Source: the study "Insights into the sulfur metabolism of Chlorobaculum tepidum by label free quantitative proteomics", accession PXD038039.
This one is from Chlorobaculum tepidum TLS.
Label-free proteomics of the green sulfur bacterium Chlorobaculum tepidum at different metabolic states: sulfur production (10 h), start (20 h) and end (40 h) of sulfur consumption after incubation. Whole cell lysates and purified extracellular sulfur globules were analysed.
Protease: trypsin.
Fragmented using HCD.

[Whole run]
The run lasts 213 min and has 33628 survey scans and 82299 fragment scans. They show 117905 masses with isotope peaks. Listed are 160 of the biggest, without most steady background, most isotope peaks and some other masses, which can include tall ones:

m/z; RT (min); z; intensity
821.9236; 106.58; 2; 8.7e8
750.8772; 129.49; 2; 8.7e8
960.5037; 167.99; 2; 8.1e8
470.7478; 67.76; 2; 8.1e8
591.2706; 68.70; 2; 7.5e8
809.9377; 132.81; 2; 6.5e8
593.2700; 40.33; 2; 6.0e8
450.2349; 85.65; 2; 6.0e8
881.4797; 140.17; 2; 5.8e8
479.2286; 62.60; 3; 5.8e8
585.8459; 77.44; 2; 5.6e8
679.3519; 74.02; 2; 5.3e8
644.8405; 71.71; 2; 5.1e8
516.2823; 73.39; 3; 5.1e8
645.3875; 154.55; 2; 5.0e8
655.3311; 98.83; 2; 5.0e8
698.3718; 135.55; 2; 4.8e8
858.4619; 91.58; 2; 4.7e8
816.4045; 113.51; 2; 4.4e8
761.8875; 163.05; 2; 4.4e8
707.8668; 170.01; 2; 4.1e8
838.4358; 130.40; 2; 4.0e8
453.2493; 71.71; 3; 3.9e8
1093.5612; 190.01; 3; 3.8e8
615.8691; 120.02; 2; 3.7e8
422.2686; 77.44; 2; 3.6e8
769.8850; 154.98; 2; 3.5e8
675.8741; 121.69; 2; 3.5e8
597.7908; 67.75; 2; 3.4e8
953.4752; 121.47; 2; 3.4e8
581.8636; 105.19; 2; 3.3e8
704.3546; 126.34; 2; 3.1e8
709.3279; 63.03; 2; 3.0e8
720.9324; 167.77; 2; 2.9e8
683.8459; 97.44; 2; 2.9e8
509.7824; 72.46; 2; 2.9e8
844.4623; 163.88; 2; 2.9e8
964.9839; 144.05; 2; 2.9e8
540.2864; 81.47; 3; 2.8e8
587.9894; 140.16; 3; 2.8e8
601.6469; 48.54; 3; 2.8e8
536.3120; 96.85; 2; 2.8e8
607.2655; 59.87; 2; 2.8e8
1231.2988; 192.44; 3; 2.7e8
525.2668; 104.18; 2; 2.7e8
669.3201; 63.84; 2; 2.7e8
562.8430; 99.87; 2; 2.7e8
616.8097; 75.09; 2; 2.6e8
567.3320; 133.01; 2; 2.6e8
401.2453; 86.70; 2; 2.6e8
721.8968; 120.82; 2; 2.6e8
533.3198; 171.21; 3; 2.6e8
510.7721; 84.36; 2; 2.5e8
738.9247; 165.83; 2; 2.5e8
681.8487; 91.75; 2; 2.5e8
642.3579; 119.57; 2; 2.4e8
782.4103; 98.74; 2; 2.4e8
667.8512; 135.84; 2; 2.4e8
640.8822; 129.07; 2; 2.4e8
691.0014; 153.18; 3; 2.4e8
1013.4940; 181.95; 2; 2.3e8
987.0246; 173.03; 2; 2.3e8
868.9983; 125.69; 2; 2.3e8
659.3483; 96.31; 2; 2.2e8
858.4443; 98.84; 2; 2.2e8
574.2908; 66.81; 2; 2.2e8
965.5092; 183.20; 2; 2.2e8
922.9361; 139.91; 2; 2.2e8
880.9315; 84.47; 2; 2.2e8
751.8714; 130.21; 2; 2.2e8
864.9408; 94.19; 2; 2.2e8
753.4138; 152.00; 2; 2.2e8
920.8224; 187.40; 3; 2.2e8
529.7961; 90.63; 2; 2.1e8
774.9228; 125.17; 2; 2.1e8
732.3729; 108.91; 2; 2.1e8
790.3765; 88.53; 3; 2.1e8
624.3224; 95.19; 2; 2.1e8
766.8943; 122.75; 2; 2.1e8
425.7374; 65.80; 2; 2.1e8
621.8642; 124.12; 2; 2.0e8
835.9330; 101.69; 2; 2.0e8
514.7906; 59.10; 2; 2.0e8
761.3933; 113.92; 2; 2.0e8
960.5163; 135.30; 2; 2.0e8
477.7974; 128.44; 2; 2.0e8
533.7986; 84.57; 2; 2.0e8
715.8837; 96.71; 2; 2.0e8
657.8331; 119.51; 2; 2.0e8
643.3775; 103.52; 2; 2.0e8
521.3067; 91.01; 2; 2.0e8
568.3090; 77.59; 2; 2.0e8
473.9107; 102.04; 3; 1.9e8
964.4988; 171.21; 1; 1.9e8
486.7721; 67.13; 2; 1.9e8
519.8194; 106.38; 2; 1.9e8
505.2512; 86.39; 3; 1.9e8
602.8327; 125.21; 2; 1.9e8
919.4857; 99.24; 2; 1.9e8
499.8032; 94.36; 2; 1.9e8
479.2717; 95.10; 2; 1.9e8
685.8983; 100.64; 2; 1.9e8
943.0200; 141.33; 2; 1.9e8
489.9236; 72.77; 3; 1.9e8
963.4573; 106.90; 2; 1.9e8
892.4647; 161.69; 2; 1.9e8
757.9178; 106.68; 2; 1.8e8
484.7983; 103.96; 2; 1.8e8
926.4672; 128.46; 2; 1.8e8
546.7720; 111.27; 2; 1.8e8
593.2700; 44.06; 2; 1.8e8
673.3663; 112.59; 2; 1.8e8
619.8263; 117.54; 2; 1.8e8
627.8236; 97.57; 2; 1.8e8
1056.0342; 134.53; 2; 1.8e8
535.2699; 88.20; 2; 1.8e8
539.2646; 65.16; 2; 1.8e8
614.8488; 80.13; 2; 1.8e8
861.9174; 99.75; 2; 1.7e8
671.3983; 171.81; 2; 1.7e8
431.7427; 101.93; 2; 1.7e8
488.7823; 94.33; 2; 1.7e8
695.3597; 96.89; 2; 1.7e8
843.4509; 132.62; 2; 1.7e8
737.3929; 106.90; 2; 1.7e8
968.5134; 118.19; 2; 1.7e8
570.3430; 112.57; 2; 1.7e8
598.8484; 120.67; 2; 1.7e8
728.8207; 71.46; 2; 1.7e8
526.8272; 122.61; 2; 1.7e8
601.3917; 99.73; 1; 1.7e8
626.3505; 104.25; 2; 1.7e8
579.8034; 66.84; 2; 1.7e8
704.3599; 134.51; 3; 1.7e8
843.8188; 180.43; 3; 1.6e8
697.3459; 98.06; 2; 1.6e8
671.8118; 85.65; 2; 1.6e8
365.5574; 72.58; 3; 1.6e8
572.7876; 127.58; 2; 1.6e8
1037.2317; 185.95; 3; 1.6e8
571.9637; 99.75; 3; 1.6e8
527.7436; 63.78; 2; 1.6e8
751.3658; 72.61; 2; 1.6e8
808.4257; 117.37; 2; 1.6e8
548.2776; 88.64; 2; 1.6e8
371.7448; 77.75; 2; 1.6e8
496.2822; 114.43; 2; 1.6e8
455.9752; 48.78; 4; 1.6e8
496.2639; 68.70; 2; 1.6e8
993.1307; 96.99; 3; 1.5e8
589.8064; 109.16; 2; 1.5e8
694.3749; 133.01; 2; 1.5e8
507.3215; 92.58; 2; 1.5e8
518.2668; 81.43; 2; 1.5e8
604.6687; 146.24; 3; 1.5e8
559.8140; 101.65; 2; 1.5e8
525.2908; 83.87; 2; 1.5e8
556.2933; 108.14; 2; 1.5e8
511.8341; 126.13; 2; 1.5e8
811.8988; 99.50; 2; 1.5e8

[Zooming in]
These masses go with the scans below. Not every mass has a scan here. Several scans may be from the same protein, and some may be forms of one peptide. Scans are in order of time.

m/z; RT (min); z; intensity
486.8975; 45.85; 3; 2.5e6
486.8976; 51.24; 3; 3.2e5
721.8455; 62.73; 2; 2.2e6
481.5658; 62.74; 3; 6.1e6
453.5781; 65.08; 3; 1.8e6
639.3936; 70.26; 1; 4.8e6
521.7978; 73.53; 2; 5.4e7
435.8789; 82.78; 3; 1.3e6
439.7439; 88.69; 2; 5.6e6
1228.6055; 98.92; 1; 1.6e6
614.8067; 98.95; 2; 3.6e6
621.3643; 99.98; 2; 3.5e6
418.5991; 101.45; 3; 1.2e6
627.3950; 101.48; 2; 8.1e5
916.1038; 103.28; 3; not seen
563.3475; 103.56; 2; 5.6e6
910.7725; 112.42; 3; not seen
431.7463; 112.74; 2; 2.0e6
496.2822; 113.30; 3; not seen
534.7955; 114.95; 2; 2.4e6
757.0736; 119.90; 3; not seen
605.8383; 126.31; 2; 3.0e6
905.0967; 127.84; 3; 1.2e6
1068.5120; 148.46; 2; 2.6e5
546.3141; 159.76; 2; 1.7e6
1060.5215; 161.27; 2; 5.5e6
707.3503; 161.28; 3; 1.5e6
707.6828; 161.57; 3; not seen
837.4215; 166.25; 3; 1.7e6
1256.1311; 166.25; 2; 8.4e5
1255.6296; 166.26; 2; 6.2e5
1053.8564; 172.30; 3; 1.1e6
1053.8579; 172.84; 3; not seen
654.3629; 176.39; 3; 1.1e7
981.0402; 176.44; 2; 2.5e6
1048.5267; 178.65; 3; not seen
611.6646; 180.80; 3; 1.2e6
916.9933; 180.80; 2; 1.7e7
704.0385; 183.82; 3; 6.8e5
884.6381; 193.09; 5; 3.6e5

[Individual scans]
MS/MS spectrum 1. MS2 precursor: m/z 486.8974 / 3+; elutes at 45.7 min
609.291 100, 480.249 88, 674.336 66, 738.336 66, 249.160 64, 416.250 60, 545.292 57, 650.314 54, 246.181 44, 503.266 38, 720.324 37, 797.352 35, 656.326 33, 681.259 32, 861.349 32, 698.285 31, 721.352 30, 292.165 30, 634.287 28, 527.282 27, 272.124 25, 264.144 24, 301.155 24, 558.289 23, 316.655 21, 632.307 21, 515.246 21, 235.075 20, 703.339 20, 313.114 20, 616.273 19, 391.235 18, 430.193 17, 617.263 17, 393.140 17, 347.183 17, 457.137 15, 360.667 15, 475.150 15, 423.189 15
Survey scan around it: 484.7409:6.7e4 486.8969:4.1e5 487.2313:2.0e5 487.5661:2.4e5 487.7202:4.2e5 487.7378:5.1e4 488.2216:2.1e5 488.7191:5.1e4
Explained peaks:
246.181 y2+ +VK
480.249 y4+ +SM(+15.99)
609.291 y5+ +E
738.336 y6+ +E
292.165 b2+ +YK
391.235 b3+ +V
650.314 b6+ +GDS
721.352 b7+ +A
416.250 y4-CH4SO+
545.292 y5-CH4SO+
674.336 y6-CH4SO+
720.324 y6-H2O+
360.667 y6-H2O++
632.307 b6-H2O+
316.655 b6-H2O++
703.339 b7-H2O+
235.075 SM(+15.99) internal
272.124 VGD internal
Peptide: YKVGDSAEESM(+15.99)VK, 0.99

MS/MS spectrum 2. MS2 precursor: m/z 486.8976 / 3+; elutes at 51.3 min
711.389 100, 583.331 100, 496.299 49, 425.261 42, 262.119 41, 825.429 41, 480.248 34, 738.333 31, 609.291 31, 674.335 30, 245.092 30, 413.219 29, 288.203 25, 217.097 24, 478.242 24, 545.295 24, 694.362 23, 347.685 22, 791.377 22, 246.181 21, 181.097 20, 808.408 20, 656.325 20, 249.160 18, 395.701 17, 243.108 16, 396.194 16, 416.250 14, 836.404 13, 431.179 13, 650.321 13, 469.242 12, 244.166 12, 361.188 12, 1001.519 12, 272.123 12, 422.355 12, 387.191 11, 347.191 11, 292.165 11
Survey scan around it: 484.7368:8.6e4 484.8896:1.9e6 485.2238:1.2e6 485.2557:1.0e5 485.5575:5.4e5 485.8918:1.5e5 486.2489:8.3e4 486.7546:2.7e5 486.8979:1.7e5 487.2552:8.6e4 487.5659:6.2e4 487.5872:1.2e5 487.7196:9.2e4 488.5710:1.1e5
The same precursor as scan 1, but 6 min later. The peaks in common include scan 1's b2+, y2+, y4+, y5+ and y6+.
Explained peaks:
246.181 y2+ +VK
480.248 y4+ +SM(+15.99)
609.291 y5+ +E
738.333 y6+ +E
292.165 b2+ +YK
416.250 y4-CH4SO+
545.295 y5-CH4SO+
674.335 y6-CH4SO+
Peptide: YKVGDSAEESM(+15.99)VK, 0.90

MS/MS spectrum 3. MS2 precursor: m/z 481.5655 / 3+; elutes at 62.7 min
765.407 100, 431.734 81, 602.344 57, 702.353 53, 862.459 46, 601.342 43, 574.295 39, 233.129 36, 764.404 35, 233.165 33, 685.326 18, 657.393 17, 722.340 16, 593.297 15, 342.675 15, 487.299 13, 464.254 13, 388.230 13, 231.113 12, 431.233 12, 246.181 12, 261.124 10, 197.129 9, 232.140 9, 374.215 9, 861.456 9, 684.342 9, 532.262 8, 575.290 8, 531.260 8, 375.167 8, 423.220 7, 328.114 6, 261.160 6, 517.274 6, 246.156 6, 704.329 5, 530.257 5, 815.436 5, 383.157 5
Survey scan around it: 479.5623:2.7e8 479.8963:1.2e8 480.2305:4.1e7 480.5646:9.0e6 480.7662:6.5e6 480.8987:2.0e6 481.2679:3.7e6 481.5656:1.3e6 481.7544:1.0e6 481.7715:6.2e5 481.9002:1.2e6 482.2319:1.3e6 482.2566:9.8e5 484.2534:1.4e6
Compared with scan 1, the neutral mass is about 16.00 Da lighter. Shared peaks include that scan's y2+. Moved by the same mass: that scan's y4+ to 464.254, y5+ to 593.297, y6+ to 722.340.
Explained peaks:
246.181 y2+ +VK
464.254 y4+ +SM
593.297 y5+ +E
722.340 y6+ +E
575.290 y5-H2O+
374.215 b3-NH3+
431.233 b4-NH3+
704.329 b7-NH3+
Peptide: YKVGDSAEESMVK, 0.90

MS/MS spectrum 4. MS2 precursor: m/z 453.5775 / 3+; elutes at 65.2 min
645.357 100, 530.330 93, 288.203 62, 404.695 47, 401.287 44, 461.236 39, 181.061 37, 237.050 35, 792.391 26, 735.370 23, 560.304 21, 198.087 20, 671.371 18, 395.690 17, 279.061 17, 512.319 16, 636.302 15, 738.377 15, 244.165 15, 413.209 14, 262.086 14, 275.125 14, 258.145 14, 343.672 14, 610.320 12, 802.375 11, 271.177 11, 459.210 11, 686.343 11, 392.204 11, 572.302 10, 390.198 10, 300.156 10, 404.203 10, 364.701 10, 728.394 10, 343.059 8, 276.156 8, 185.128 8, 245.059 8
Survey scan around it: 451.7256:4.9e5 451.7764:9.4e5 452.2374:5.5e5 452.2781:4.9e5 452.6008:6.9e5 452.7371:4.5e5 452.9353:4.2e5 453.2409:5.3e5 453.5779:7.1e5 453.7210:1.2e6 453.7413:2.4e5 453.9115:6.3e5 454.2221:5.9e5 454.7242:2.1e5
Explained peaks:
276.156 y2+ +EK
390.198 y3+ +N
461.236 y4+ +A
560.304 y5+ +V
459.210 b4+
686.343 b6+ +IN
343.672 b6++
258.145 y2-H2O+
Peptide: SPHHINLVANEK, 0.99

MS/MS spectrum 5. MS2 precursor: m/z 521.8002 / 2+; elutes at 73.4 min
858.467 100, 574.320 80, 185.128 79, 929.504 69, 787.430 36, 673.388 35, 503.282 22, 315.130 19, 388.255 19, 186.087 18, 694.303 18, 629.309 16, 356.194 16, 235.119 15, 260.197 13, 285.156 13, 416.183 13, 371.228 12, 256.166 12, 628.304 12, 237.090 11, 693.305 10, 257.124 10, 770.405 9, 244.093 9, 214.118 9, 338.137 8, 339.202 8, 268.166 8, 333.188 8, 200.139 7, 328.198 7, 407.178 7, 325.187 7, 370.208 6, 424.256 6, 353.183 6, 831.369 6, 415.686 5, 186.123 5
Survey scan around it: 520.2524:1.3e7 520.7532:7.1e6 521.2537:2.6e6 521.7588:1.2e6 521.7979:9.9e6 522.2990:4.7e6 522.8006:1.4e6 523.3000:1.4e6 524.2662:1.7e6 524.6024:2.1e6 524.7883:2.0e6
Explained peaks:
260.197 y2+ +LK
388.255 y3+ +Q
503.282 y4+ +D
574.320 y5+ +A
673.388 y6+ +V
787.430 y7+ +N
858.467 y8+ +A
929.504 y9+ +A
185.128 b2+ +IA
256.166 b3+ +A
370.208 b4+ +N
371.228 y3-NH3+
770.405 y7-NH3+
353.183 b4-NH3+
186.087 AN internal
186.123 NV-CO internal
214.118 NV internal
244.093 DQ internal
257.124 AAN internal
285.156 ANV internal
315.130 ADQ internal
356.194 AANV internal
Peptide: IAANVADQLK, 0.99

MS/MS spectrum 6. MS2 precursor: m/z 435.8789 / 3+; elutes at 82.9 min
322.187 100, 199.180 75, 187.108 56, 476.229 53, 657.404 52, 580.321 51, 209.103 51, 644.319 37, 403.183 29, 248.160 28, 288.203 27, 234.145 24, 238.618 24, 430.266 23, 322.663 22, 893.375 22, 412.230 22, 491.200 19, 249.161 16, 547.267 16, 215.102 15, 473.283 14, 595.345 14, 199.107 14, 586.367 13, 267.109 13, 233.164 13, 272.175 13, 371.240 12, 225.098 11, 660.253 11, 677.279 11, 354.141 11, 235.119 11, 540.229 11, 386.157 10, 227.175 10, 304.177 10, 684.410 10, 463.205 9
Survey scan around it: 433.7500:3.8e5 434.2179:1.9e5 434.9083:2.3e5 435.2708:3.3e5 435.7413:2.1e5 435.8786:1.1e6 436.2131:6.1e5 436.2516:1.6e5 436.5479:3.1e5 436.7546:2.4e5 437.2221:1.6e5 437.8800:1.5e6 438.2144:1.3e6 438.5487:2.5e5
Explained peaks:
403.183 y4+
893.375 y8+
540.229 y9++ +W
227.175 b2+ +LL
199.180 a2+
Peptide: LLWSHEHPTGE, 0.90

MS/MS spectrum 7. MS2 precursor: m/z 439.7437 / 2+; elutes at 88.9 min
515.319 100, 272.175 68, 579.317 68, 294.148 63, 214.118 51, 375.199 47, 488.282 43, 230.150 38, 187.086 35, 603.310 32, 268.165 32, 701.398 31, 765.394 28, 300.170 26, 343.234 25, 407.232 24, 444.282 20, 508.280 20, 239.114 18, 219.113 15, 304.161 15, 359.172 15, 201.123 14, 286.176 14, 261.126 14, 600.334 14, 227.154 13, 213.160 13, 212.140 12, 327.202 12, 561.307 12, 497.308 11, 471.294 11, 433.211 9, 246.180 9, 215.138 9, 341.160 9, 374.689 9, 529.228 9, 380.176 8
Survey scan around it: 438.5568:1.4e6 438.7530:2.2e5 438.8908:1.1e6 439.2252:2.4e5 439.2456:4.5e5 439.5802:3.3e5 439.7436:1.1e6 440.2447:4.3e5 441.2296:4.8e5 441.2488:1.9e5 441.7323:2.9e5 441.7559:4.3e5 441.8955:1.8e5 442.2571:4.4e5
Explained peaks:
294.148 y2+ +M(+15.99)K
407.232 y3+ +L
508.280 y4+ +T
579.317 y5+ +A
765.394 y6+ +W
300.170 b2+ +LW
230.150 y2-CH4SO+
343.234 y3-CH4SO+
444.282 y4-CH4SO+
515.319 y5-CH4SO+
561.307 y5-H2O+
701.398 y6-CH4SO+
374.689 y6-NH3++
272.175 a2+
268.165 ATL-H2O internal
286.176 ATL internal
341.160 WAT-H2O internal
359.172 WAT internal
433.211 ATLM(+15.99) internal
Peptide: LWATLM(+15.99)K, 0.99

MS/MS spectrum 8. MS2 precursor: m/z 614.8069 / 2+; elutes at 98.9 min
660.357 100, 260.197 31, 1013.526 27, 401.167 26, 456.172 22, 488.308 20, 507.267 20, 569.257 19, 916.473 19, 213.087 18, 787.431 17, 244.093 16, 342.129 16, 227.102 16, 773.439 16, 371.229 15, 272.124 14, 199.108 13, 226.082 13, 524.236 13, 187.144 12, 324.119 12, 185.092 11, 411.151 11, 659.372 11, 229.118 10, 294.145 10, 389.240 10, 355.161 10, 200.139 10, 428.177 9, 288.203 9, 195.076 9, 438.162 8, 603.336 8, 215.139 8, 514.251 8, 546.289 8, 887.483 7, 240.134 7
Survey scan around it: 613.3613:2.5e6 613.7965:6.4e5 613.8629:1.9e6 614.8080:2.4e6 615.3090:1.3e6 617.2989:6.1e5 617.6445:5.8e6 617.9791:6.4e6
Explained peaks:
260.197 y2+ +IK
389.240 y3+ +E
488.308 y4+ +V
603.336 y5+ +D
660.357 y6+ +G
773.439 y7+ +I
887.483 y8+ +N
213.087 b2+ +(-17.03)-QT
342.129 b3+ +E
456.172 b4+ +N
569.257 b5+ +I
371.229 y3-H2O+
195.076 b2-H2O+
324.119 b3-H2O+
438.162 b4-H2O+
185.092 a2+
428.177 a4+
226.082 EN-H2O internal
229.118 VE internal
244.093 EN internal
272.124 GDV internal
401.167 GDVE internal
Peptide: (-17.03)-QTENIGDVEIK, 0.99
Likely co-fragmented peptide: LTPEQLEEIR (2+, m/z 614.33): b2+ 215.139, y2+ 288.203, y4+ 546.289, y5+ 659.372, y6+ 787.431, y7+ 916.473, y8+ 1013.526

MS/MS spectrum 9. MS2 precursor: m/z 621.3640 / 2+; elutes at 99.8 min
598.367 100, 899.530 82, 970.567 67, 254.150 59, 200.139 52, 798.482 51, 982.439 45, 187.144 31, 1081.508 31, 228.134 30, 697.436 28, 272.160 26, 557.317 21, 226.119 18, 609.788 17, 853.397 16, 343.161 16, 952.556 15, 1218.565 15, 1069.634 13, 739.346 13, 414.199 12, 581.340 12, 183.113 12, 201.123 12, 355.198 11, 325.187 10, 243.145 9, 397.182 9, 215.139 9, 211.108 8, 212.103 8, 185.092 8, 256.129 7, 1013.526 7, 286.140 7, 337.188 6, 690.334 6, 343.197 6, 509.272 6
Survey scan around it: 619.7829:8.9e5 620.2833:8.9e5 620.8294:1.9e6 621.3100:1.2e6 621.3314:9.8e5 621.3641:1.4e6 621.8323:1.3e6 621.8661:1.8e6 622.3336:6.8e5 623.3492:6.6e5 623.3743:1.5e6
Explained peaks:
598.367 y5+
697.436 y6+ +V
798.482 y7+ +T
899.530 y8+ +T
970.567 y9+ +A
1069.634 y10+ +V
272.160 b3+ +ATV
343.197 b4+ +A
581.340 y5-NH3+
952.556 y9-H2O+
254.150 b3-H2O+
325.187 b4-H2O+
183.113 TV-H2O internal
200.139 NL-CO internal
201.123 TV internal
212.103 PN internal
228.134 NL internal
Peptide: ATVATTVPNLVR, 0.99

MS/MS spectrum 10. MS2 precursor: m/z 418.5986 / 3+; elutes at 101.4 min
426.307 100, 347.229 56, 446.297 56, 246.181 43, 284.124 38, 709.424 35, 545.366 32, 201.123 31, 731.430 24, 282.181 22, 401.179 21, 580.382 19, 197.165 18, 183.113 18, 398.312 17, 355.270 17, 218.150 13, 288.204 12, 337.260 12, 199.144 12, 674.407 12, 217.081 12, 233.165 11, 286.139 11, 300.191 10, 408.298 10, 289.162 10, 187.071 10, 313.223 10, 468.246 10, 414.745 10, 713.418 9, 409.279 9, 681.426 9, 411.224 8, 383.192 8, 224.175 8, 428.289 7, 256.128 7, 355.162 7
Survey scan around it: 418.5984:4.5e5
Explained peaks:
246.181 y2+ +VK
347.229 y3+ +T
446.297 y4+ +V
545.366 y5+ +V
674.407 y6+ +E
731.430 y7+ +G
414.745 y8++ +P
355.270 b3+ +KLL
426.307 b4+ +A
580.382 b6+ +PG
709.424 b7+ +E
428.289 y4-H2O+
713.418 y7-H2O+
224.175 b2-H2O+
337.260 b3-H2O+
408.298 b4-H2O+
409.279 b4-NH3+
282.181 b6-NH3++
398.312 a4+
681.426 a7+
183.113 VT-H2O internal
187.071 GE internal
199.144 VV internal
201.123 VT internal
284.124 PGE internal
286.139 GEV internal
300.191 VVT internal
355.162 APGE internal
383.192 PGEV internal
Peptide: KLLAPGEVVTVK, 0.99

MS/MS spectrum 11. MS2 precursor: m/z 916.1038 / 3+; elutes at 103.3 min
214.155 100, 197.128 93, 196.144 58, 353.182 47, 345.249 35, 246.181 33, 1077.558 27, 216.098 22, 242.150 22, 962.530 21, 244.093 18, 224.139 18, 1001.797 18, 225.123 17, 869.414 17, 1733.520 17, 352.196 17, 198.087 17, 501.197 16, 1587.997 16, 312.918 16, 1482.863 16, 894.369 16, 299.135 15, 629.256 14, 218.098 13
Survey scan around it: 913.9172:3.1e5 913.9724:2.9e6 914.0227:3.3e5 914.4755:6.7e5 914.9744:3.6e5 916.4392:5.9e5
Explained peaks:
246.181 y2+ +VK
345.249 y3+ +V
962.530 y8+
1077.558 y9+ +D
242.150 b2+ +QI
224.139 b2-H2O+
225.123 b2-NH3+
352.196 b3-H2O+
353.182 b3-NH3+
869.414 b8-H2O+
214.155 a2+
198.087 QS-H2O internal
216.098 QS internal
244.093 NE internal
Peptide: QIQSTNSQM(+15.99)TSGDFKDFNENIVVK, 0.60

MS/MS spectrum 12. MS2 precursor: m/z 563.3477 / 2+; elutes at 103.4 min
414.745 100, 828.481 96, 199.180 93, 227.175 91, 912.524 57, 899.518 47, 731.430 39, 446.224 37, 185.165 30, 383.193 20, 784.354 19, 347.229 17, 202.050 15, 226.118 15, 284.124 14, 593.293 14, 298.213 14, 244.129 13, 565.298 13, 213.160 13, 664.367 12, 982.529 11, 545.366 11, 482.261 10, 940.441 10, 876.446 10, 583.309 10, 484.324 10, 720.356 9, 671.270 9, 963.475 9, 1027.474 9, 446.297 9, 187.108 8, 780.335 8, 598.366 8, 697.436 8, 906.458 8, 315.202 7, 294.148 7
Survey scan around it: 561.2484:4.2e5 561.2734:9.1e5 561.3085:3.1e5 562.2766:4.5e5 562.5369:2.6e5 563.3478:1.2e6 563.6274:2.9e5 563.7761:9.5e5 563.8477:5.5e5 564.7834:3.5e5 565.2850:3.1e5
Compared with scan 10, the neutral mass is about 128.09 Da lighter. Recurring here: that scan's y3+, y4+, y5+, y7+ and y8++. Moved by the same mass: that scan's b3+ to 227.175 (b2+ here), b4+ to 298.213 (b3+ here).
Explained peaks:
347.229 y3+ +TVK
446.297 y4+ +V
545.366 y5+ +V
731.430 y7+ +GE
828.481 y8+ +P
414.745 y8++
899.518 y9+ +A
227.175 b2+ +LL
298.213 b3+ +A
199.180 a2+
226.118 APG internal
284.124 PGE internal
383.193 PGEV internal
482.261 PGEVV internal
583.309 PGEVVT internal
Peptide: LLAPGEVVTVK, 0.99
Likely co-fragmented peptide: VSGVLDDFM(+15.99)K (2+, m/z 563.78): b2+ 187.108, b3+ 244.129, y2+ 294.148, y5+ 671.270, y6+ 784.354, y8+ 940.441, y9+ 1027.474

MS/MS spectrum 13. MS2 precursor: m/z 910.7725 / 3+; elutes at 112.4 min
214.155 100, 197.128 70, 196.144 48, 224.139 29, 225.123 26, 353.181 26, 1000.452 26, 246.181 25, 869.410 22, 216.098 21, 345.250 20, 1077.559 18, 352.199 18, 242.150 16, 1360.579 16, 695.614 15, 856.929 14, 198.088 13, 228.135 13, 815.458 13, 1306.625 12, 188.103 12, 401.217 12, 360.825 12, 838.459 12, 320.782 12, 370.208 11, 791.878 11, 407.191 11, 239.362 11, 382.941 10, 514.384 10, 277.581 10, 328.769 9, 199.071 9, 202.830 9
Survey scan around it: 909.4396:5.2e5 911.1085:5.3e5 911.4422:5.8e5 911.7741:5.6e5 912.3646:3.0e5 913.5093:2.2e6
Explained peaks:
246.181 y2+ +VK
345.250 y3+ +V
815.458 y7+
1077.559 y9+ +DF
856.929 y15++
242.150 b2+ +QI
370.208 b3+ +Q
224.139 b2-H2O+
225.123 b2-NH3+
352.199 b3-H2O+
353.181 b3-NH3+
869.410 b8-H2O+
1000.452 b9-H2O+
1360.579 b13-H2O+
214.155 a2+
188.103 QS-CO internal
198.088 QS-H2O internal
216.098 QS internal
228.135 NI internal
Peptide: QIQSTNSQMTSGDFKDFNENIVVK, 0.90

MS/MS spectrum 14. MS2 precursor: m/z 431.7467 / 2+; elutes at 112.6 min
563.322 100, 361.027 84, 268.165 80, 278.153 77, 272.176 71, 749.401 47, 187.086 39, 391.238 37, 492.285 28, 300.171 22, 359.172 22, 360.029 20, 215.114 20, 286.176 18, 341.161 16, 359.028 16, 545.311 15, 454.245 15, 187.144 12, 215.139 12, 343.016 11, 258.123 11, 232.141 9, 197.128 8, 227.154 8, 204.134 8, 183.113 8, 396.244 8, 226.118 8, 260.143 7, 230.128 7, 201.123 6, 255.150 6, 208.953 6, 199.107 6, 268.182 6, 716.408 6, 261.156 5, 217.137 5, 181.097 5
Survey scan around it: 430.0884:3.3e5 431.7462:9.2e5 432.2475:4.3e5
Against scan 7, the neutral mass is about 15.99 Da lighter. The peaks in common include scan 7's b2+. Moved by the same mass: that scan's y2+ to 278.153, y3+ to 391.238, y4+ to 492.285, y5+ to 563.322, y6+ to 749.401.
Explained peaks:
278.153 y2+ +MK
391.238 y3+ +L
492.285 y4+ +T
563.322 y5+ +A
749.401 y6+ +W
300.171 b2+ +LW
260.143 y2-H2O+
545.311 y5-H2O+
454.245 b4-H2O+
272.176 a2+
187.144 TL-CO internal
197.128 TL-H2O internal
215.139 TL internal
230.128 WA-CO internal
258.123 WA internal
268.165 ATL-H2O internal
286.176 ATL internal
341.161 WAT-H2O internal
359.172 WAT internal
Peptide: LWATLMK, 0.99

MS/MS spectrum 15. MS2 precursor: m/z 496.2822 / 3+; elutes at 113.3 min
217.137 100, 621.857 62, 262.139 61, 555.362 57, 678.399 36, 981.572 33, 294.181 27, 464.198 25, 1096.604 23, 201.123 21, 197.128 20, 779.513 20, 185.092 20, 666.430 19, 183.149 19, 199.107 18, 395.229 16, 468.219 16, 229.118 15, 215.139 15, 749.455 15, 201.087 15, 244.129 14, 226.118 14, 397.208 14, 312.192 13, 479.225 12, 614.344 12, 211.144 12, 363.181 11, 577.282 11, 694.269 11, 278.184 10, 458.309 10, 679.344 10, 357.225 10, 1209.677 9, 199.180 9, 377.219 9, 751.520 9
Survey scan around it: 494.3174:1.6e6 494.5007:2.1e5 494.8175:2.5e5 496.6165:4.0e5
Explained peaks:
262.139 y2+ +DK
464.198 y4+ +SD
577.282 y5+ +I
621.857 y11++
678.399 y12++ +L
244.129 y2-H2O+
217.137 a2+
357.225 TVR internal
Peptide: MLTVRPIVISDDK, 0.90

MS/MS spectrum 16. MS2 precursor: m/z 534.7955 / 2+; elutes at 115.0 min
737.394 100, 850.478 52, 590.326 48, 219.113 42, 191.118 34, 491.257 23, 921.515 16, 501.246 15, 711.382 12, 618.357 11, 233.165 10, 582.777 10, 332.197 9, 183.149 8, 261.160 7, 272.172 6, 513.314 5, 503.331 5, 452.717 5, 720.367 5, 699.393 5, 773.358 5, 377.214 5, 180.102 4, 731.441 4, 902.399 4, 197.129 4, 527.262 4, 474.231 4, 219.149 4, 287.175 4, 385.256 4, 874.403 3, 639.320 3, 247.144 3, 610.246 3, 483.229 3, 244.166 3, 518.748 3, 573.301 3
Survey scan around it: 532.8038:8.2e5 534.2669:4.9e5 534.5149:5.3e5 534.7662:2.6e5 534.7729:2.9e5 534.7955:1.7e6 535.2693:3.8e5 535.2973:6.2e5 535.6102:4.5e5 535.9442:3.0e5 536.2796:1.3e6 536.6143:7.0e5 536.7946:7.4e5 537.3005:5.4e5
Explained peaks:
377.214 y3+ +TTR
491.257 y4+ +N
590.326 y5+ +V
737.394 y6+ +F
850.478 y7+ +I
921.515 y8+ +A
219.113 b2+ +FA
332.197 b3+ +I
474.231 y4-NH3+
573.301 y5-NH3+
720.367 y6-NH3+
191.118 a2+
219.149 FV-CO internal
233.165 IF-CO internal
247.144 FV internal
261.160 IF internal
Peptide: FAIFVNTTR, 0.99
Likely co-fragmented peptide: RPGEGFEEWQIPR (3+, m/z 534.27): y2+ 272.172, y3+ 385.256, y4+ 513.314, y5+ 699.393, b7+ 773.358, b8+ 902.399

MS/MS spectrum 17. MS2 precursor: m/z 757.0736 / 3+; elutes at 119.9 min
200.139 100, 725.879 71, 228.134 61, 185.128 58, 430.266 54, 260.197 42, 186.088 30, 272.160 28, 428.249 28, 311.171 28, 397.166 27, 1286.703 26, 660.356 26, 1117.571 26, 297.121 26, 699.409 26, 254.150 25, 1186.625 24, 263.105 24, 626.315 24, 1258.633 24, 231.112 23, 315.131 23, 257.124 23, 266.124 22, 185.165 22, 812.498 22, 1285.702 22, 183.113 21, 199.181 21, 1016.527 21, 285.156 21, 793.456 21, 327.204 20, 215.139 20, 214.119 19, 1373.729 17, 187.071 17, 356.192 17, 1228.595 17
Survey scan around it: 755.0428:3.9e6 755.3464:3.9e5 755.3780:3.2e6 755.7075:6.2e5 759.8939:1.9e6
Explained peaks:
260.197 y2+ +IK
660.356 y6+
1016.527 y9+ +ENI
1117.571 y10+ +T
1373.729 y12+ +KQ
185.128 b2+ +IA
1228.595 y11-NH3+
Peptide: IAANVADQLKQTENIGDVEIK, 0.90

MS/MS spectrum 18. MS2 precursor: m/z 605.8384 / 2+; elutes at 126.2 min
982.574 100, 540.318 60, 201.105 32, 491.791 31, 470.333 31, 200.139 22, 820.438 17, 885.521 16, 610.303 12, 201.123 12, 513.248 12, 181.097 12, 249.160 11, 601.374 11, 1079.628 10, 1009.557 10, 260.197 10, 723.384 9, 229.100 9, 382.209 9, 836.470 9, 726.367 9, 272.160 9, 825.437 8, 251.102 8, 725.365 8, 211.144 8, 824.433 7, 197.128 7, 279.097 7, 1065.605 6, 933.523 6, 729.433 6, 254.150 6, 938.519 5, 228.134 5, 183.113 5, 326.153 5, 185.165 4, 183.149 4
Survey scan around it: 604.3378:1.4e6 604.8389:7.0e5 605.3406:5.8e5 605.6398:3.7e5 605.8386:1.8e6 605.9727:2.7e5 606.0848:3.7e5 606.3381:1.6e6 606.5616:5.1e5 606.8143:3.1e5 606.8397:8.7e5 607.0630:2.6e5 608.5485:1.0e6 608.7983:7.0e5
Explained peaks:
260.197 y2+ +IK
470.333 y4+ +PL
601.374 y5+ +M
729.433 y6+ +Q
885.521 y8+ +GV
982.574 y9+ +P
491.791 y9++
1079.628 y10+ +P
540.318 y10++
229.100 b2+ +MP
326.153 b3+ +P
610.303 b6+ +GVQ
201.105 a2+
183.149 PL-CO internal
200.139 VQ-CO internal
211.144 PL internal
228.134 VQ internal
254.150 PGV internal
382.209 PGVQ internal
513.248 PGVQM internal
Peptide: MPPGVQMPLIK, 0.99

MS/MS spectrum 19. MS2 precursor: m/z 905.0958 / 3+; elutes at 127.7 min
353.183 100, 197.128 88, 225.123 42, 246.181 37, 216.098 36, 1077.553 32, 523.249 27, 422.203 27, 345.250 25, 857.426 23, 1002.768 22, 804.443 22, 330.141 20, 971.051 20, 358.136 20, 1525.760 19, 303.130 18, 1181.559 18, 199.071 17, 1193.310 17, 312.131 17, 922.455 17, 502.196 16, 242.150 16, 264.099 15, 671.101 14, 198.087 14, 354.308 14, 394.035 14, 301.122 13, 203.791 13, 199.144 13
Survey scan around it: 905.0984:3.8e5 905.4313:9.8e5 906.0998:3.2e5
Compared with scan 13, the neutral mass is about 17.03 Da lighter. Recurring here: that scan's y2+, y3+ and y9+. Moved by the same mass: that scan's b2+ to 225.123, b3+ to 353.183.
Explained peaks:
246.181 y2+ +VK
345.250 y3+ +V
1077.553 y9+
922.455 y16++
225.123 b2+ +(-17.03)-QI
353.183 b3+ +Q
422.203 b4-H2O+
523.249 b5-H2O+
197.128 a2+
198.087 QS-H2O internal
199.144 VV internal
216.098 QS internal
242.150 IQ internal
303.130 STN internal
312.131 NSQ-H2O internal
330.141 NSQ internal
358.136 NEN internal
Peptide: (-17.03)-QIQSTNSQMTSGDFKDFNENIVVK, 0.90

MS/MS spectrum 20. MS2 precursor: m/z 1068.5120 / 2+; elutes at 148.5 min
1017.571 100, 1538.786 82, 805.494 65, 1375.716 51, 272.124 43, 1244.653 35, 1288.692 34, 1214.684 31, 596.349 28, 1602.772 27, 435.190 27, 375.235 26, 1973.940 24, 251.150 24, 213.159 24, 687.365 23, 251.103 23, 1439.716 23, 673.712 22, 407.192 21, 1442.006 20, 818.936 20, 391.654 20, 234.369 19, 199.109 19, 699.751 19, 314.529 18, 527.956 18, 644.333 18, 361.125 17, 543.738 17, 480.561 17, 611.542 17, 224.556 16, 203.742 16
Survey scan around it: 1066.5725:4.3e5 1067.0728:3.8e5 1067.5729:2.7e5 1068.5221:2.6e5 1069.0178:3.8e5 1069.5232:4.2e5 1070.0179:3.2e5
Explained peaks:
375.235 y3+ +TVR
805.494 y7+
1017.571 y9+ +PD
1439.716 y13+
1602.772 y14+ +Y
272.124 b3+ +GVD
435.190 b4+ +Y
1288.692 y12-CH4SO+
1375.716 y13-CH4SO+
1538.786 y14-CH4SO+
407.192 a4+
Peptide: GVDYVYSTSM(+15.99)PDFALVTVR, 0.90

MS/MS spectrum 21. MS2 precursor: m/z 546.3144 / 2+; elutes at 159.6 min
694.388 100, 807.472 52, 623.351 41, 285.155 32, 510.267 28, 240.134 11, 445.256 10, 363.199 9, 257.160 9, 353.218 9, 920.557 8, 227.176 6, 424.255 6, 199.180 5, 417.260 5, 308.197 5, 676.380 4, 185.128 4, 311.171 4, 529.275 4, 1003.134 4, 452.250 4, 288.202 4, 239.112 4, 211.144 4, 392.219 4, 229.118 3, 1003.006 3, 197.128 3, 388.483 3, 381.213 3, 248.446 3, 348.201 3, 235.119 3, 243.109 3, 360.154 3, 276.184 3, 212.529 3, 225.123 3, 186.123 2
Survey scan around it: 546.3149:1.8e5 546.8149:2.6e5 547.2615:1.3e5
Explained peaks:
363.199 y3+ +TSR
510.267 y4+ +F
623.351 y5+ +L
694.388 y6+ +A
807.472 y7+ +L
920.557 y8+ +L
285.155 b3+ +GNL
676.380 y6-H2O+
381.213 b4-NH3+
452.250 b5-NH3+
257.160 a3+
185.128 LA internal
199.180 LL-CO internal
227.176 LL internal
Peptide: GNLLALFTSR, 0.99

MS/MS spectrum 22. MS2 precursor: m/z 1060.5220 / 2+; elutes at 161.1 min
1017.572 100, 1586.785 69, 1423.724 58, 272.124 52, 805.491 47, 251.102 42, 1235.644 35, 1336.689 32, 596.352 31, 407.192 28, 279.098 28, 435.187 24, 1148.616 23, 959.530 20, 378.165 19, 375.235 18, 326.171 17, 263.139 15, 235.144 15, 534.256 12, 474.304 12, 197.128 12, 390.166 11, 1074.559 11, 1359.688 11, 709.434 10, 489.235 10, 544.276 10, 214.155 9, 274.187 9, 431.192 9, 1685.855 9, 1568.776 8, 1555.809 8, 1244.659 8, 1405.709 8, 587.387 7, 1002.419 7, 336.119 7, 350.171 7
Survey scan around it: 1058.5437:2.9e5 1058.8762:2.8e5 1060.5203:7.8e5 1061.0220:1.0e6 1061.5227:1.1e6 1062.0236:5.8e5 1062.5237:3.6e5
Compared with scan 20, this peptide measures about 15.98 Da lighter. Shared peaks include that scan's b3+, b4+, y3+, y7+ and y9+. Moved by the same mass: that scan's y13+ to 1423.724, y14+ to 1586.785.
Explained peaks:
274.187 y2+ +VR
375.235 y3+ +T
474.304 y4+ +V
587.387 y5+ +L
805.491 y7+ +FA
1017.572 y9+ +PD
1148.616 y10+ +M
1235.644 y11+ +S
1336.689 y12+ +T
1423.724 y13+ +S
1586.785 y14+ +Y
1685.855 y15+ +V
272.124 b3+ +GVD
435.187 b4+ +Y
534.256 b5+ +V
1405.709 y13-H2O+
1568.776 y14-H2O+
407.192 a4+
235.144 YV-CO internal
251.102 YS internal
263.139 YV internal
279.098 DY internal
350.171 VYS internal
378.165 VDY internal
431.192 PDFA internal
544.276 PDFAL internal
Peptide: GVDYVYSTSMPDFALVTVR, 0.99
Likely co-fragmented peptide: QIMELM(+15.99)DAVDSYIPQPVR (2+, m/z 1061.02): y5+ 596.352, y6+ 709.434, y8+ 959.530, y9+ 1074.559, y11+ 1244.659, y12+ 1359.688

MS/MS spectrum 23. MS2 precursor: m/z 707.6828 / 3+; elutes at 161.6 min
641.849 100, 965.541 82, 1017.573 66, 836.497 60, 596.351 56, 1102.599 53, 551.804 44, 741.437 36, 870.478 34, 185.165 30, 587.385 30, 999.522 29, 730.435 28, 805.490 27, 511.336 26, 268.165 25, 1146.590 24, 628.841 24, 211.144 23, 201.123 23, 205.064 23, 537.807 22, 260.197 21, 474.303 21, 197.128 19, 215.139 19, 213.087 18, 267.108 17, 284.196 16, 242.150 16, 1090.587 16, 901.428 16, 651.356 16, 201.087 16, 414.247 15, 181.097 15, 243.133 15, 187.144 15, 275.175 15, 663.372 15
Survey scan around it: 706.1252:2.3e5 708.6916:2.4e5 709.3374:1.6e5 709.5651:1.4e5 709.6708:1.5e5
Explained peaks:
474.303 y4+
587.385 y5+ +L
805.490 y7+ +FA
1017.573 y9+ +PD
Peptide: GVDYVYSTSMPDFALVTVR isolated at M+1, 0.60

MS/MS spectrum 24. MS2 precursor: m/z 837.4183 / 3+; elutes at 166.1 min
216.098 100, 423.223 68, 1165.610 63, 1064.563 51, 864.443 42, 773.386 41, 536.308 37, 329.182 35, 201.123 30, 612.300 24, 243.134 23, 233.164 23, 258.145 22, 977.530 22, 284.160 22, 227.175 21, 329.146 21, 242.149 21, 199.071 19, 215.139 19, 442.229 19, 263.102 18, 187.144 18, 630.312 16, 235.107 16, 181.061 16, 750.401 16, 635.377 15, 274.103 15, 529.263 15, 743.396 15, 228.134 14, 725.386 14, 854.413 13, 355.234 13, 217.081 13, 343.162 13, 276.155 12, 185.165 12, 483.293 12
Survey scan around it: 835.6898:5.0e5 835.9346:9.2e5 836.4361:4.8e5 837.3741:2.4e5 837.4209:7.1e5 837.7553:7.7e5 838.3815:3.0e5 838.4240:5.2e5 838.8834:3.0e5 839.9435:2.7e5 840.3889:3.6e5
Explained peaks:
276.155 y2+ +EK
423.223 y3+ +F
536.308 y4+ +I
635.377 y5+ +V
750.401 y6+ +D
864.443 y7+ +N
977.530 y8+ +L
1064.563 y9+ +S
1165.610 y10+ +T
216.098 b2+ +SQ
329.182 b3+ +L
529.263 b5+ +EA
630.312 b6+ +T
743.396 b7+ +L
258.145 y2-H2O+
199.071 b2-NH3+
612.300 b6-H2O+
725.386 b7-H2O+
187.144 TL-CO internal
201.123 SL internal
215.139 TL internal
217.081 ES internal
228.134 LN internal
242.149 QL internal
243.134 LE internal
274.103 ESG internal
329.146 NDV internal
343.162 LND internal
442.229 QLEA internal
Peptide: SQLEATLESGESLTSLNDVIFEK, 0.99

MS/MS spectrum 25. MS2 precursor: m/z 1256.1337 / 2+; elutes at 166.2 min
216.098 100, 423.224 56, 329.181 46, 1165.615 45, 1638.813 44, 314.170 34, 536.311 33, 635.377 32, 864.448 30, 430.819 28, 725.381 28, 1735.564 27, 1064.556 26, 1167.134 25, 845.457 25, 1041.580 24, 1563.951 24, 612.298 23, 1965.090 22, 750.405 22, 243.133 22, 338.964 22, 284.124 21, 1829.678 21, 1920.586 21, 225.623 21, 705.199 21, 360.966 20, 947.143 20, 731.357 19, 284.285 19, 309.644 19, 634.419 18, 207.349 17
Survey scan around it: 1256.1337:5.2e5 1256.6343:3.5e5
Explained peaks:
423.224 y3+ +FEK
536.311 y4+ +I
635.377 y5+ +V
750.405 y6+ +D
864.448 y7+ +N
1064.556 y9+ +SL
1165.615 y10+ +T
1638.813 y15+
216.098 b2+ +SQ
329.181 b3+ +L
612.298 b6-H2O+
725.381 b7-H2O+
243.133 LE internal
314.170 LEA internal
Peptide: SQLEATLESGESLTSLNDVIFEK isolated at M+1, 0.90

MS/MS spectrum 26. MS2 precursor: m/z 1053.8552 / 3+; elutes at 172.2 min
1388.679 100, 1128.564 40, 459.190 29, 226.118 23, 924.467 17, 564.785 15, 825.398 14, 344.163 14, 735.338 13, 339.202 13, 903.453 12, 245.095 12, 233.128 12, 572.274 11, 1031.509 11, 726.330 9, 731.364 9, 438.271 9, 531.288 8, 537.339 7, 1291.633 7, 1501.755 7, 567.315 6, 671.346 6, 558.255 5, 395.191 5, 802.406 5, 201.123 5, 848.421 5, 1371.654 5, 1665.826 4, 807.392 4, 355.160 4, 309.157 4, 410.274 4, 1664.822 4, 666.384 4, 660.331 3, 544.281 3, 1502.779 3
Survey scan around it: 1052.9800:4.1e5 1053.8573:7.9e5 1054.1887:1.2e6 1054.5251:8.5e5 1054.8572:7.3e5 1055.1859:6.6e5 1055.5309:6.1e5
Explained peaks:
531.288 y4+
660.331 y5+ +E
731.364 y6+ +A
802.406 y7+ +A
903.453 y8+ +T
1031.509 y10+ +GA
1128.564 y11+ +P
564.785 y11++
1291.633 y12+ +Y
1388.679 y13+ +P
1501.755 y14+ +I
1664.822 y15+ +Y
726.330 b6+
825.398 b7+ +V
924.467 b8+ +V
1371.654 y13-NH3+
807.392 b7-H2O+
226.118 PQ internal
245.095 PM(+15.99) internal
339.202 PQI internal
344.163 VPM(+15.99) internal
355.160 EPQ internal
438.271 PQIV internal
459.190 PM(+15.99)VD internal
537.339 PQIVV internal
572.274 PM(+15.99)VDI internal
735.338 PM(+15.99)VDIY internal
1665.826 y15+ 13C
Peptide: EEEPQIVVPM(+15.99)VDIYIPYPGATAAEVQER, 0.99

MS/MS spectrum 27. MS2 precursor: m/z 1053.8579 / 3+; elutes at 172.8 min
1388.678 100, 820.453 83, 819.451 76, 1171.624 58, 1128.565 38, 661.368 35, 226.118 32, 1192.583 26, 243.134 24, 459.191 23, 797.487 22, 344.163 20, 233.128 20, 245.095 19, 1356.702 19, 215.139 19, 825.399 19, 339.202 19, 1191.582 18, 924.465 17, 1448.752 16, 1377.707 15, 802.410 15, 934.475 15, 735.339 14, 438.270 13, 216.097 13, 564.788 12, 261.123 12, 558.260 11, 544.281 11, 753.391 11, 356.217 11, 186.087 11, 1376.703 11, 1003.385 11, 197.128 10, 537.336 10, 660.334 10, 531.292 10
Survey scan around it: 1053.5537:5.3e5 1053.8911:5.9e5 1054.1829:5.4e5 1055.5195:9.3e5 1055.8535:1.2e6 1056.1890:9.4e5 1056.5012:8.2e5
The same precursor as scan 26. Recurring here: scan 26's b7+, b8+, y4+, y5+, y7+, y11+, y11++ and y13+.
Explained peaks:
531.292 y4+
660.334 y5+ +E
802.410 y7+ +AA
1128.565 y11+
564.788 y11++
1388.678 y13+ +PY
825.399 b7+
924.465 b8+ +V
1377.707 y25-H2O++
226.118 PGA internal
339.202 PQI internal
344.163 VPM(+15.99) internal
438.270 PQIV internal
459.191 PM(+15.99)VD internal
735.339 PM(+15.99)VDIY internal
Peptide: EEEPQIVVPM(+15.99)VDIYIPYPGATAAEVQER, 0.90

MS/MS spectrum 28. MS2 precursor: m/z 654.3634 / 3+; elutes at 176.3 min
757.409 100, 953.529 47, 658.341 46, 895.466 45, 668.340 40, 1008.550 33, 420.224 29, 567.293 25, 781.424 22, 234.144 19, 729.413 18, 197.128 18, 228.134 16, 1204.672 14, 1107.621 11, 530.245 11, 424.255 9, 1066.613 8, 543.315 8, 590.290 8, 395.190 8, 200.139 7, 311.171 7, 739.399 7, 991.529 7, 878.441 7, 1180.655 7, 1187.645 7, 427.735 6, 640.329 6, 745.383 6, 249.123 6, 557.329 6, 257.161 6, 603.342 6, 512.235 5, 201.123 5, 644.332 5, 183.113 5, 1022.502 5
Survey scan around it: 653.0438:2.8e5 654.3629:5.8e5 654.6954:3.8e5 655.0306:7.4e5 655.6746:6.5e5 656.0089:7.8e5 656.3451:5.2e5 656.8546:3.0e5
Explained peaks:
234.144 y2+ +SK
420.224 y3+ +W
567.293 y4+ +F
668.340 y5+ +T
781.424 y6+ +L
895.466 y7+ +N
1008.550 y8+ +L
1107.621 y9+ +V
1204.672 y10+ +P
543.315 b5+
658.341 b6+ +D
757.409 b7+ +V
427.735 b8++ +P
953.529 b9+ +V
1066.613 b10+ +L
1180.655 b11+ +N
878.441 y7-NH3+
991.529 y8-NH3+
1187.645 y10-NH3+
640.329 b6-H2O+
739.399 b7-H2O+
729.413 a7+
183.113 SI-H2O internal
197.128 VP internal
200.139 LN-CO internal
201.123 SI internal
228.134 LN internal
249.123 TF internal
424.255 PVLN internal
Peptide: KVSIDDVPVLNLTFWSK, 0.99

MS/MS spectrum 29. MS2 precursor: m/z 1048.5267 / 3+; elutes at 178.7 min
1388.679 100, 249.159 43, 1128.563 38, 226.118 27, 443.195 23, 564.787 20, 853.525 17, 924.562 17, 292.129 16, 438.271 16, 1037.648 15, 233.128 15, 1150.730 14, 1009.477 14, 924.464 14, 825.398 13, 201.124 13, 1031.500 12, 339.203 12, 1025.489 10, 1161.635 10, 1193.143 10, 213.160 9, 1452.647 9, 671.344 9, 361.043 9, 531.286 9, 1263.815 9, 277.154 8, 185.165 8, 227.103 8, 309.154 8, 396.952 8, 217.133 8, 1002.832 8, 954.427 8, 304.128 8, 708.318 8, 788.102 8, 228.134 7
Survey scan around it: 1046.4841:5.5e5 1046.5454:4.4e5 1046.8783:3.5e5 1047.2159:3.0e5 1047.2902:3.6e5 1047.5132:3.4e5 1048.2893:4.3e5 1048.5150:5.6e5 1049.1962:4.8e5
Relative to scan 26, this peptide measures about 15.99 Da lighter. The peaks in common include that scan's b7+, b8+, y4+, y10+, y11+, y11++ and y13+.
Explained peaks:
531.286 y4+
1031.500 y10+
1128.563 y11+ +P
564.787 y11++
1388.679 y13+ +PY
825.398 b7+
924.464 b8+ +V
708.318 b6-H2O+
226.118 PGA internal
339.203 PQI internal
438.271 PQIV internal
443.195 PMVD internal
Peptide: EEEPQIVVPMVDIYIPYPGATAAEVQER, 0.60

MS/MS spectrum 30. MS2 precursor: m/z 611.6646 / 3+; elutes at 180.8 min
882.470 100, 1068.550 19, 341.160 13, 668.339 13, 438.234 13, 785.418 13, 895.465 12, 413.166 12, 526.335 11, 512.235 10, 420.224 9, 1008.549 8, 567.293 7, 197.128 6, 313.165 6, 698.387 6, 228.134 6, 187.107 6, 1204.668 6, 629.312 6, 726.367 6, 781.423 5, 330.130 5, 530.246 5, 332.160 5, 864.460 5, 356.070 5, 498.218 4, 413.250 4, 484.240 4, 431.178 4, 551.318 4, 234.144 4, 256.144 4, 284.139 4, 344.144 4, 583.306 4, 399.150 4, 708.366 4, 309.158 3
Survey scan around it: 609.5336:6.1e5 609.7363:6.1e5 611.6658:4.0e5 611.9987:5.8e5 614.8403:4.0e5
Compared with scan 28, this peptide measures about 128.10 Da lighter. Recurring here: scan 28's y2+, y3+, y4+, y5+, y6+, y7+, y8+ and y10+. Shifted by that mass: scan 28's b6+ to 530.246 (b5+ here), b7+ to 629.312 (b6+ here).
Explained peaks:
234.144 y2+ +SK
420.224 y3+ +W
567.293 y4+ +F
668.339 y5+ +T
781.423 y6+ +L
895.465 y7+ +N
1008.549 y8+ +L
1204.668 y10+ +PV
187.107 b2+ +VS
530.246 b5+ +IDD
629.312 b6+ +V
726.367 b7+ +P
512.235 b5-H2O+
330.130 DDV internal
344.144 IDD internal
431.178 SIDD internal
Peptide: VSIDDVPVLNLTFWSK, 0.99

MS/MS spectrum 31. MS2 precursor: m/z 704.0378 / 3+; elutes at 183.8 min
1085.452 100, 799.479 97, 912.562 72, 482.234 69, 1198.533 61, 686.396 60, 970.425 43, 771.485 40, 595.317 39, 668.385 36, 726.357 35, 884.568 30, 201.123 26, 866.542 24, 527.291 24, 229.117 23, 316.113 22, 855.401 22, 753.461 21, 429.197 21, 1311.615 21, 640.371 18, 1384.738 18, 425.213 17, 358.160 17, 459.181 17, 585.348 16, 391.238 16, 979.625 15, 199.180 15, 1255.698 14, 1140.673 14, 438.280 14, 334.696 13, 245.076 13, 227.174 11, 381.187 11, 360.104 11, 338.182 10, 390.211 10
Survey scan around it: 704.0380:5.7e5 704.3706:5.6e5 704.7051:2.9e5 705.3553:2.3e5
Explained peaks:
338.182 y2+ +YR
425.213 y3+ +S
482.234 y4+ +G
595.317 y5+ +L
726.357 y6+ +M
855.401 y7+ +E
970.425 y8+ +D
1085.452 y9+ +D
1198.533 y10+ +L
1311.615 y11+ +L
438.280 b4+
585.348 b5+ +F
686.396 b6+ +T
799.479 b7+ +I
912.562 b8+ +L
1140.673 b10+ +LD
1255.698 b11+ +D
1384.738 b12+ +E
668.385 b6-H2O+
334.696 b6-H2O++
391.238 b7-H2O++
771.485 a7+
884.568 a8+
199.180 IL-CO internal
201.123 LD-CO internal
227.174 IL internal
229.117 LD internal
245.076 DE internal
360.104 DDE internal
Peptide: RLPAFTILLDDEMLGSYR, 0.99

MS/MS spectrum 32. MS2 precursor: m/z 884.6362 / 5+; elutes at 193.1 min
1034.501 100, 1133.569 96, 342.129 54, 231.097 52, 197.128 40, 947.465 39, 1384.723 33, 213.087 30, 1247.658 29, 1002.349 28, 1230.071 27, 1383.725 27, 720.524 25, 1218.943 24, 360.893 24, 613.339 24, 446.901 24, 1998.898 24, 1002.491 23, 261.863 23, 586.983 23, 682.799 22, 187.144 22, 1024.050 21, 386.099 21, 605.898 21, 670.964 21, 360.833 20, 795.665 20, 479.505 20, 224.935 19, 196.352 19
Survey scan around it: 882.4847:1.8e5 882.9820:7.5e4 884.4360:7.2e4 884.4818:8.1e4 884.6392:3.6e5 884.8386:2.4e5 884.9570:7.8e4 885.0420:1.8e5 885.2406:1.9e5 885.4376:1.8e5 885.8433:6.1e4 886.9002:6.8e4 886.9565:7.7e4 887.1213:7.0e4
Explained peaks:
613.339 y5+
947.465 y8+ +GNY
1034.501 y9+ +S
1133.569 y10+ +V
1383.725 y12+ +HL
342.129 PDE internal
1384.723 y12+ 13C
Peptide: SKPVVGINVGDLGFLTEFSPDEMWVAMDHLVSGNYSIHTR isolated at M+1, 0.40; or SKPVVGIN(+0.98)VGDLGFLTEFSPDEMWVAMDHLVSGNYSIHTR, 0.20
Either deamidation, or the instrument picked a heavier isotope.

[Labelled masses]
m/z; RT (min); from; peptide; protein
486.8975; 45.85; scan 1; YKVGDSAEESM(+15.99)VK; AcrB/AcrD/AcrF family protein (Q8KAV4)
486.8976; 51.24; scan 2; YKVGDSAEESM(+15.99)VK; AcrB/AcrD/AcrF family protein (Q8KAV4)
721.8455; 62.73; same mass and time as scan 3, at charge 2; YKVGDSAEESMVK; AcrB/AcrD/AcrF family protein (Q8KAV4)
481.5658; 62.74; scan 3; YKVGDSAEESMVK; AcrB/AcrD/AcrF family protein (Q8KAV4)
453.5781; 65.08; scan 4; SPHHINLVANEK; nadK
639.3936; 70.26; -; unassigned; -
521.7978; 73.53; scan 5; IAANVADQLK; AcrB/AcrD/AcrF family protein (Q8KAV4)
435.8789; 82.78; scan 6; LLWSHEHPTGE; nadK
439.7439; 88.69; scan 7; LWATLM(+15.99)K; AcrB/AcrD/AcrF family protein (Q8KAV4)
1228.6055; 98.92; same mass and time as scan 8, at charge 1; (-17.03)-QTENIGDVEIK; AcrB/AcrD/AcrF family protein (Q8KAV4)
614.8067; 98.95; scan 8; (-17.03)-QTENIGDVEIK; AcrB/AcrD/AcrF family protein (Q8KAV4)
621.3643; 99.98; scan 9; ATVATTVPNLVR; Major facilitator family transporter (Q4W539)
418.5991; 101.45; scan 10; KLLAPGEVVTVK; nadK
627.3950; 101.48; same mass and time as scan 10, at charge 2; KLLAPGEVVTVK; nadK
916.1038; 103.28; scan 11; QIQSTNSQM(+15.99)TSGDFKDFNENIVVK (uncertain); AcrB/AcrD/AcrF family protein (Q8KAV4), if the peptide is right
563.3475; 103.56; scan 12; LLAPGEVVTVK; nadK
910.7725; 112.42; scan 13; QIQSTNSQMTSGDFKDFNENIVVK; AcrB/AcrD/AcrF family protein (Q8KAV4)
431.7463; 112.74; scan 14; LWATLMK; AcrB/AcrD/AcrF family protein (Q8KAV4)
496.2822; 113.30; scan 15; MLTVRPIVISDDK; nadK
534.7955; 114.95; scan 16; FAIFVNTTR; nadK
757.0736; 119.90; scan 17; IAANVADQLKQTENIGDVEIK; AcrB/AcrD/AcrF family protein (Q8KAV4)
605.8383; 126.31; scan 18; MPPGVQMPLIK; AcrB/AcrD/AcrF family protein (Q8KAV4)
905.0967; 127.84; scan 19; (-17.03)-QIQSTNSQMTSGDFKDFNENIVVK; AcrB/AcrD/AcrF family protein (Q8KAV4)
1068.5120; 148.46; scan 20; GVDYVYSTSM(+15.99)PDFALVTVR; AcrB/AcrD/AcrF family protein (Q8KAV4)
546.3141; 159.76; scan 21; GNLLALFTSR; Major facilitator family transporter (Q4W539)
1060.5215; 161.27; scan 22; GVDYVYSTSMPDFALVTVR; AcrB/AcrD/AcrF family protein (Q8KAV4)
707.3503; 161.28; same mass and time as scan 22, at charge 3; GVDYVYSTSMPDFALVTVR; AcrB/AcrD/AcrF family protein (Q8KAV4)
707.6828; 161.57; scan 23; GVDYVYSTSMPDFALVTVR isolated at M+1 (uncertain); AcrB/AcrD/AcrF family protein (Q8KAV4), if the peptide is right
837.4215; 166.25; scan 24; SQLEATLESGESLTSLNDVIFEK; nadK
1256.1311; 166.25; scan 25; SQLEATLESGESLTSLNDVIFEK isolated at M+1; nadK
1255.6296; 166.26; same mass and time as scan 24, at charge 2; SQLEATLESGESLTSLNDVIFEK; nadK
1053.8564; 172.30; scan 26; EEEPQIVVPM(+15.99)VDIYIPYPGATAAEVQER; AcrB/AcrD/AcrF family protein (Q8KAV4)
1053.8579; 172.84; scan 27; EEEPQIVVPM(+15.99)VDIYIPYPGATAAEVQER; AcrB/AcrD/AcrF family protein (Q8KAV4)
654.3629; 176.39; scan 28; KVSIDDVPVLNLTFWSK; AcrB/AcrD/AcrF family protein (Q8KAV4)
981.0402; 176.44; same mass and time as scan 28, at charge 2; KVSIDDVPVLNLTFWSK; AcrB/AcrD/AcrF family protein (Q8KAV4)
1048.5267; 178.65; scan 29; EEEPQIVVPMVDIYIPYPGATAAEVQER (uncertain); AcrB/AcrD/AcrF family protein (Q8KAV4), if the peptide is right
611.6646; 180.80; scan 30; VSIDDVPVLNLTFWSK; AcrB/AcrD/AcrF family protein (Q8KAV4)
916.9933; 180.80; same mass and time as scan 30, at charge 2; VSIDDVPVLNLTFWSK; AcrB/AcrD/AcrF family protein (Q8KAV4)
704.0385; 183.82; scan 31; RLPAFTILLDDEMLGSYR; nadK
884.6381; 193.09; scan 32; SKPVVGINVGDLGFLTEFSPDEMWVAMDHLVSGNYSIHTR isolated at M+1 (only a guess); nadK, if the peptide is right

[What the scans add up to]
- Scans 1, 2, 3, 5, 7, 8, 13, 14, 17, 18, 19, 20, 22, 26, 27, 28 and 30: 11 peptides of AcrB/AcrD/AcrF family protein (CT2047, Q8KAV4). These scans cover residues 40-67, 81-119, 124-151, 161-181 and 210-233 of its 1077 residues. Scans 11, 23 and 29 may belong here too.
- Scans 4, 6, 10, 12, 15, 16, 24, 25 and 31: 8 peptides of NAD kinase (nadK, Q8KG83). These scans cover residues 3-11, 118-140, 146-163, 203-215, 238-249, 251-262 and 273-283 of its 283 residues. Scan 32 may belong here too.
- Scans 9 and 21: 2 peptides of Major facilitator family transporter (CT1692.1, Q4W539). These scans cover residues 189-198 and 328-339 of its 395 residues.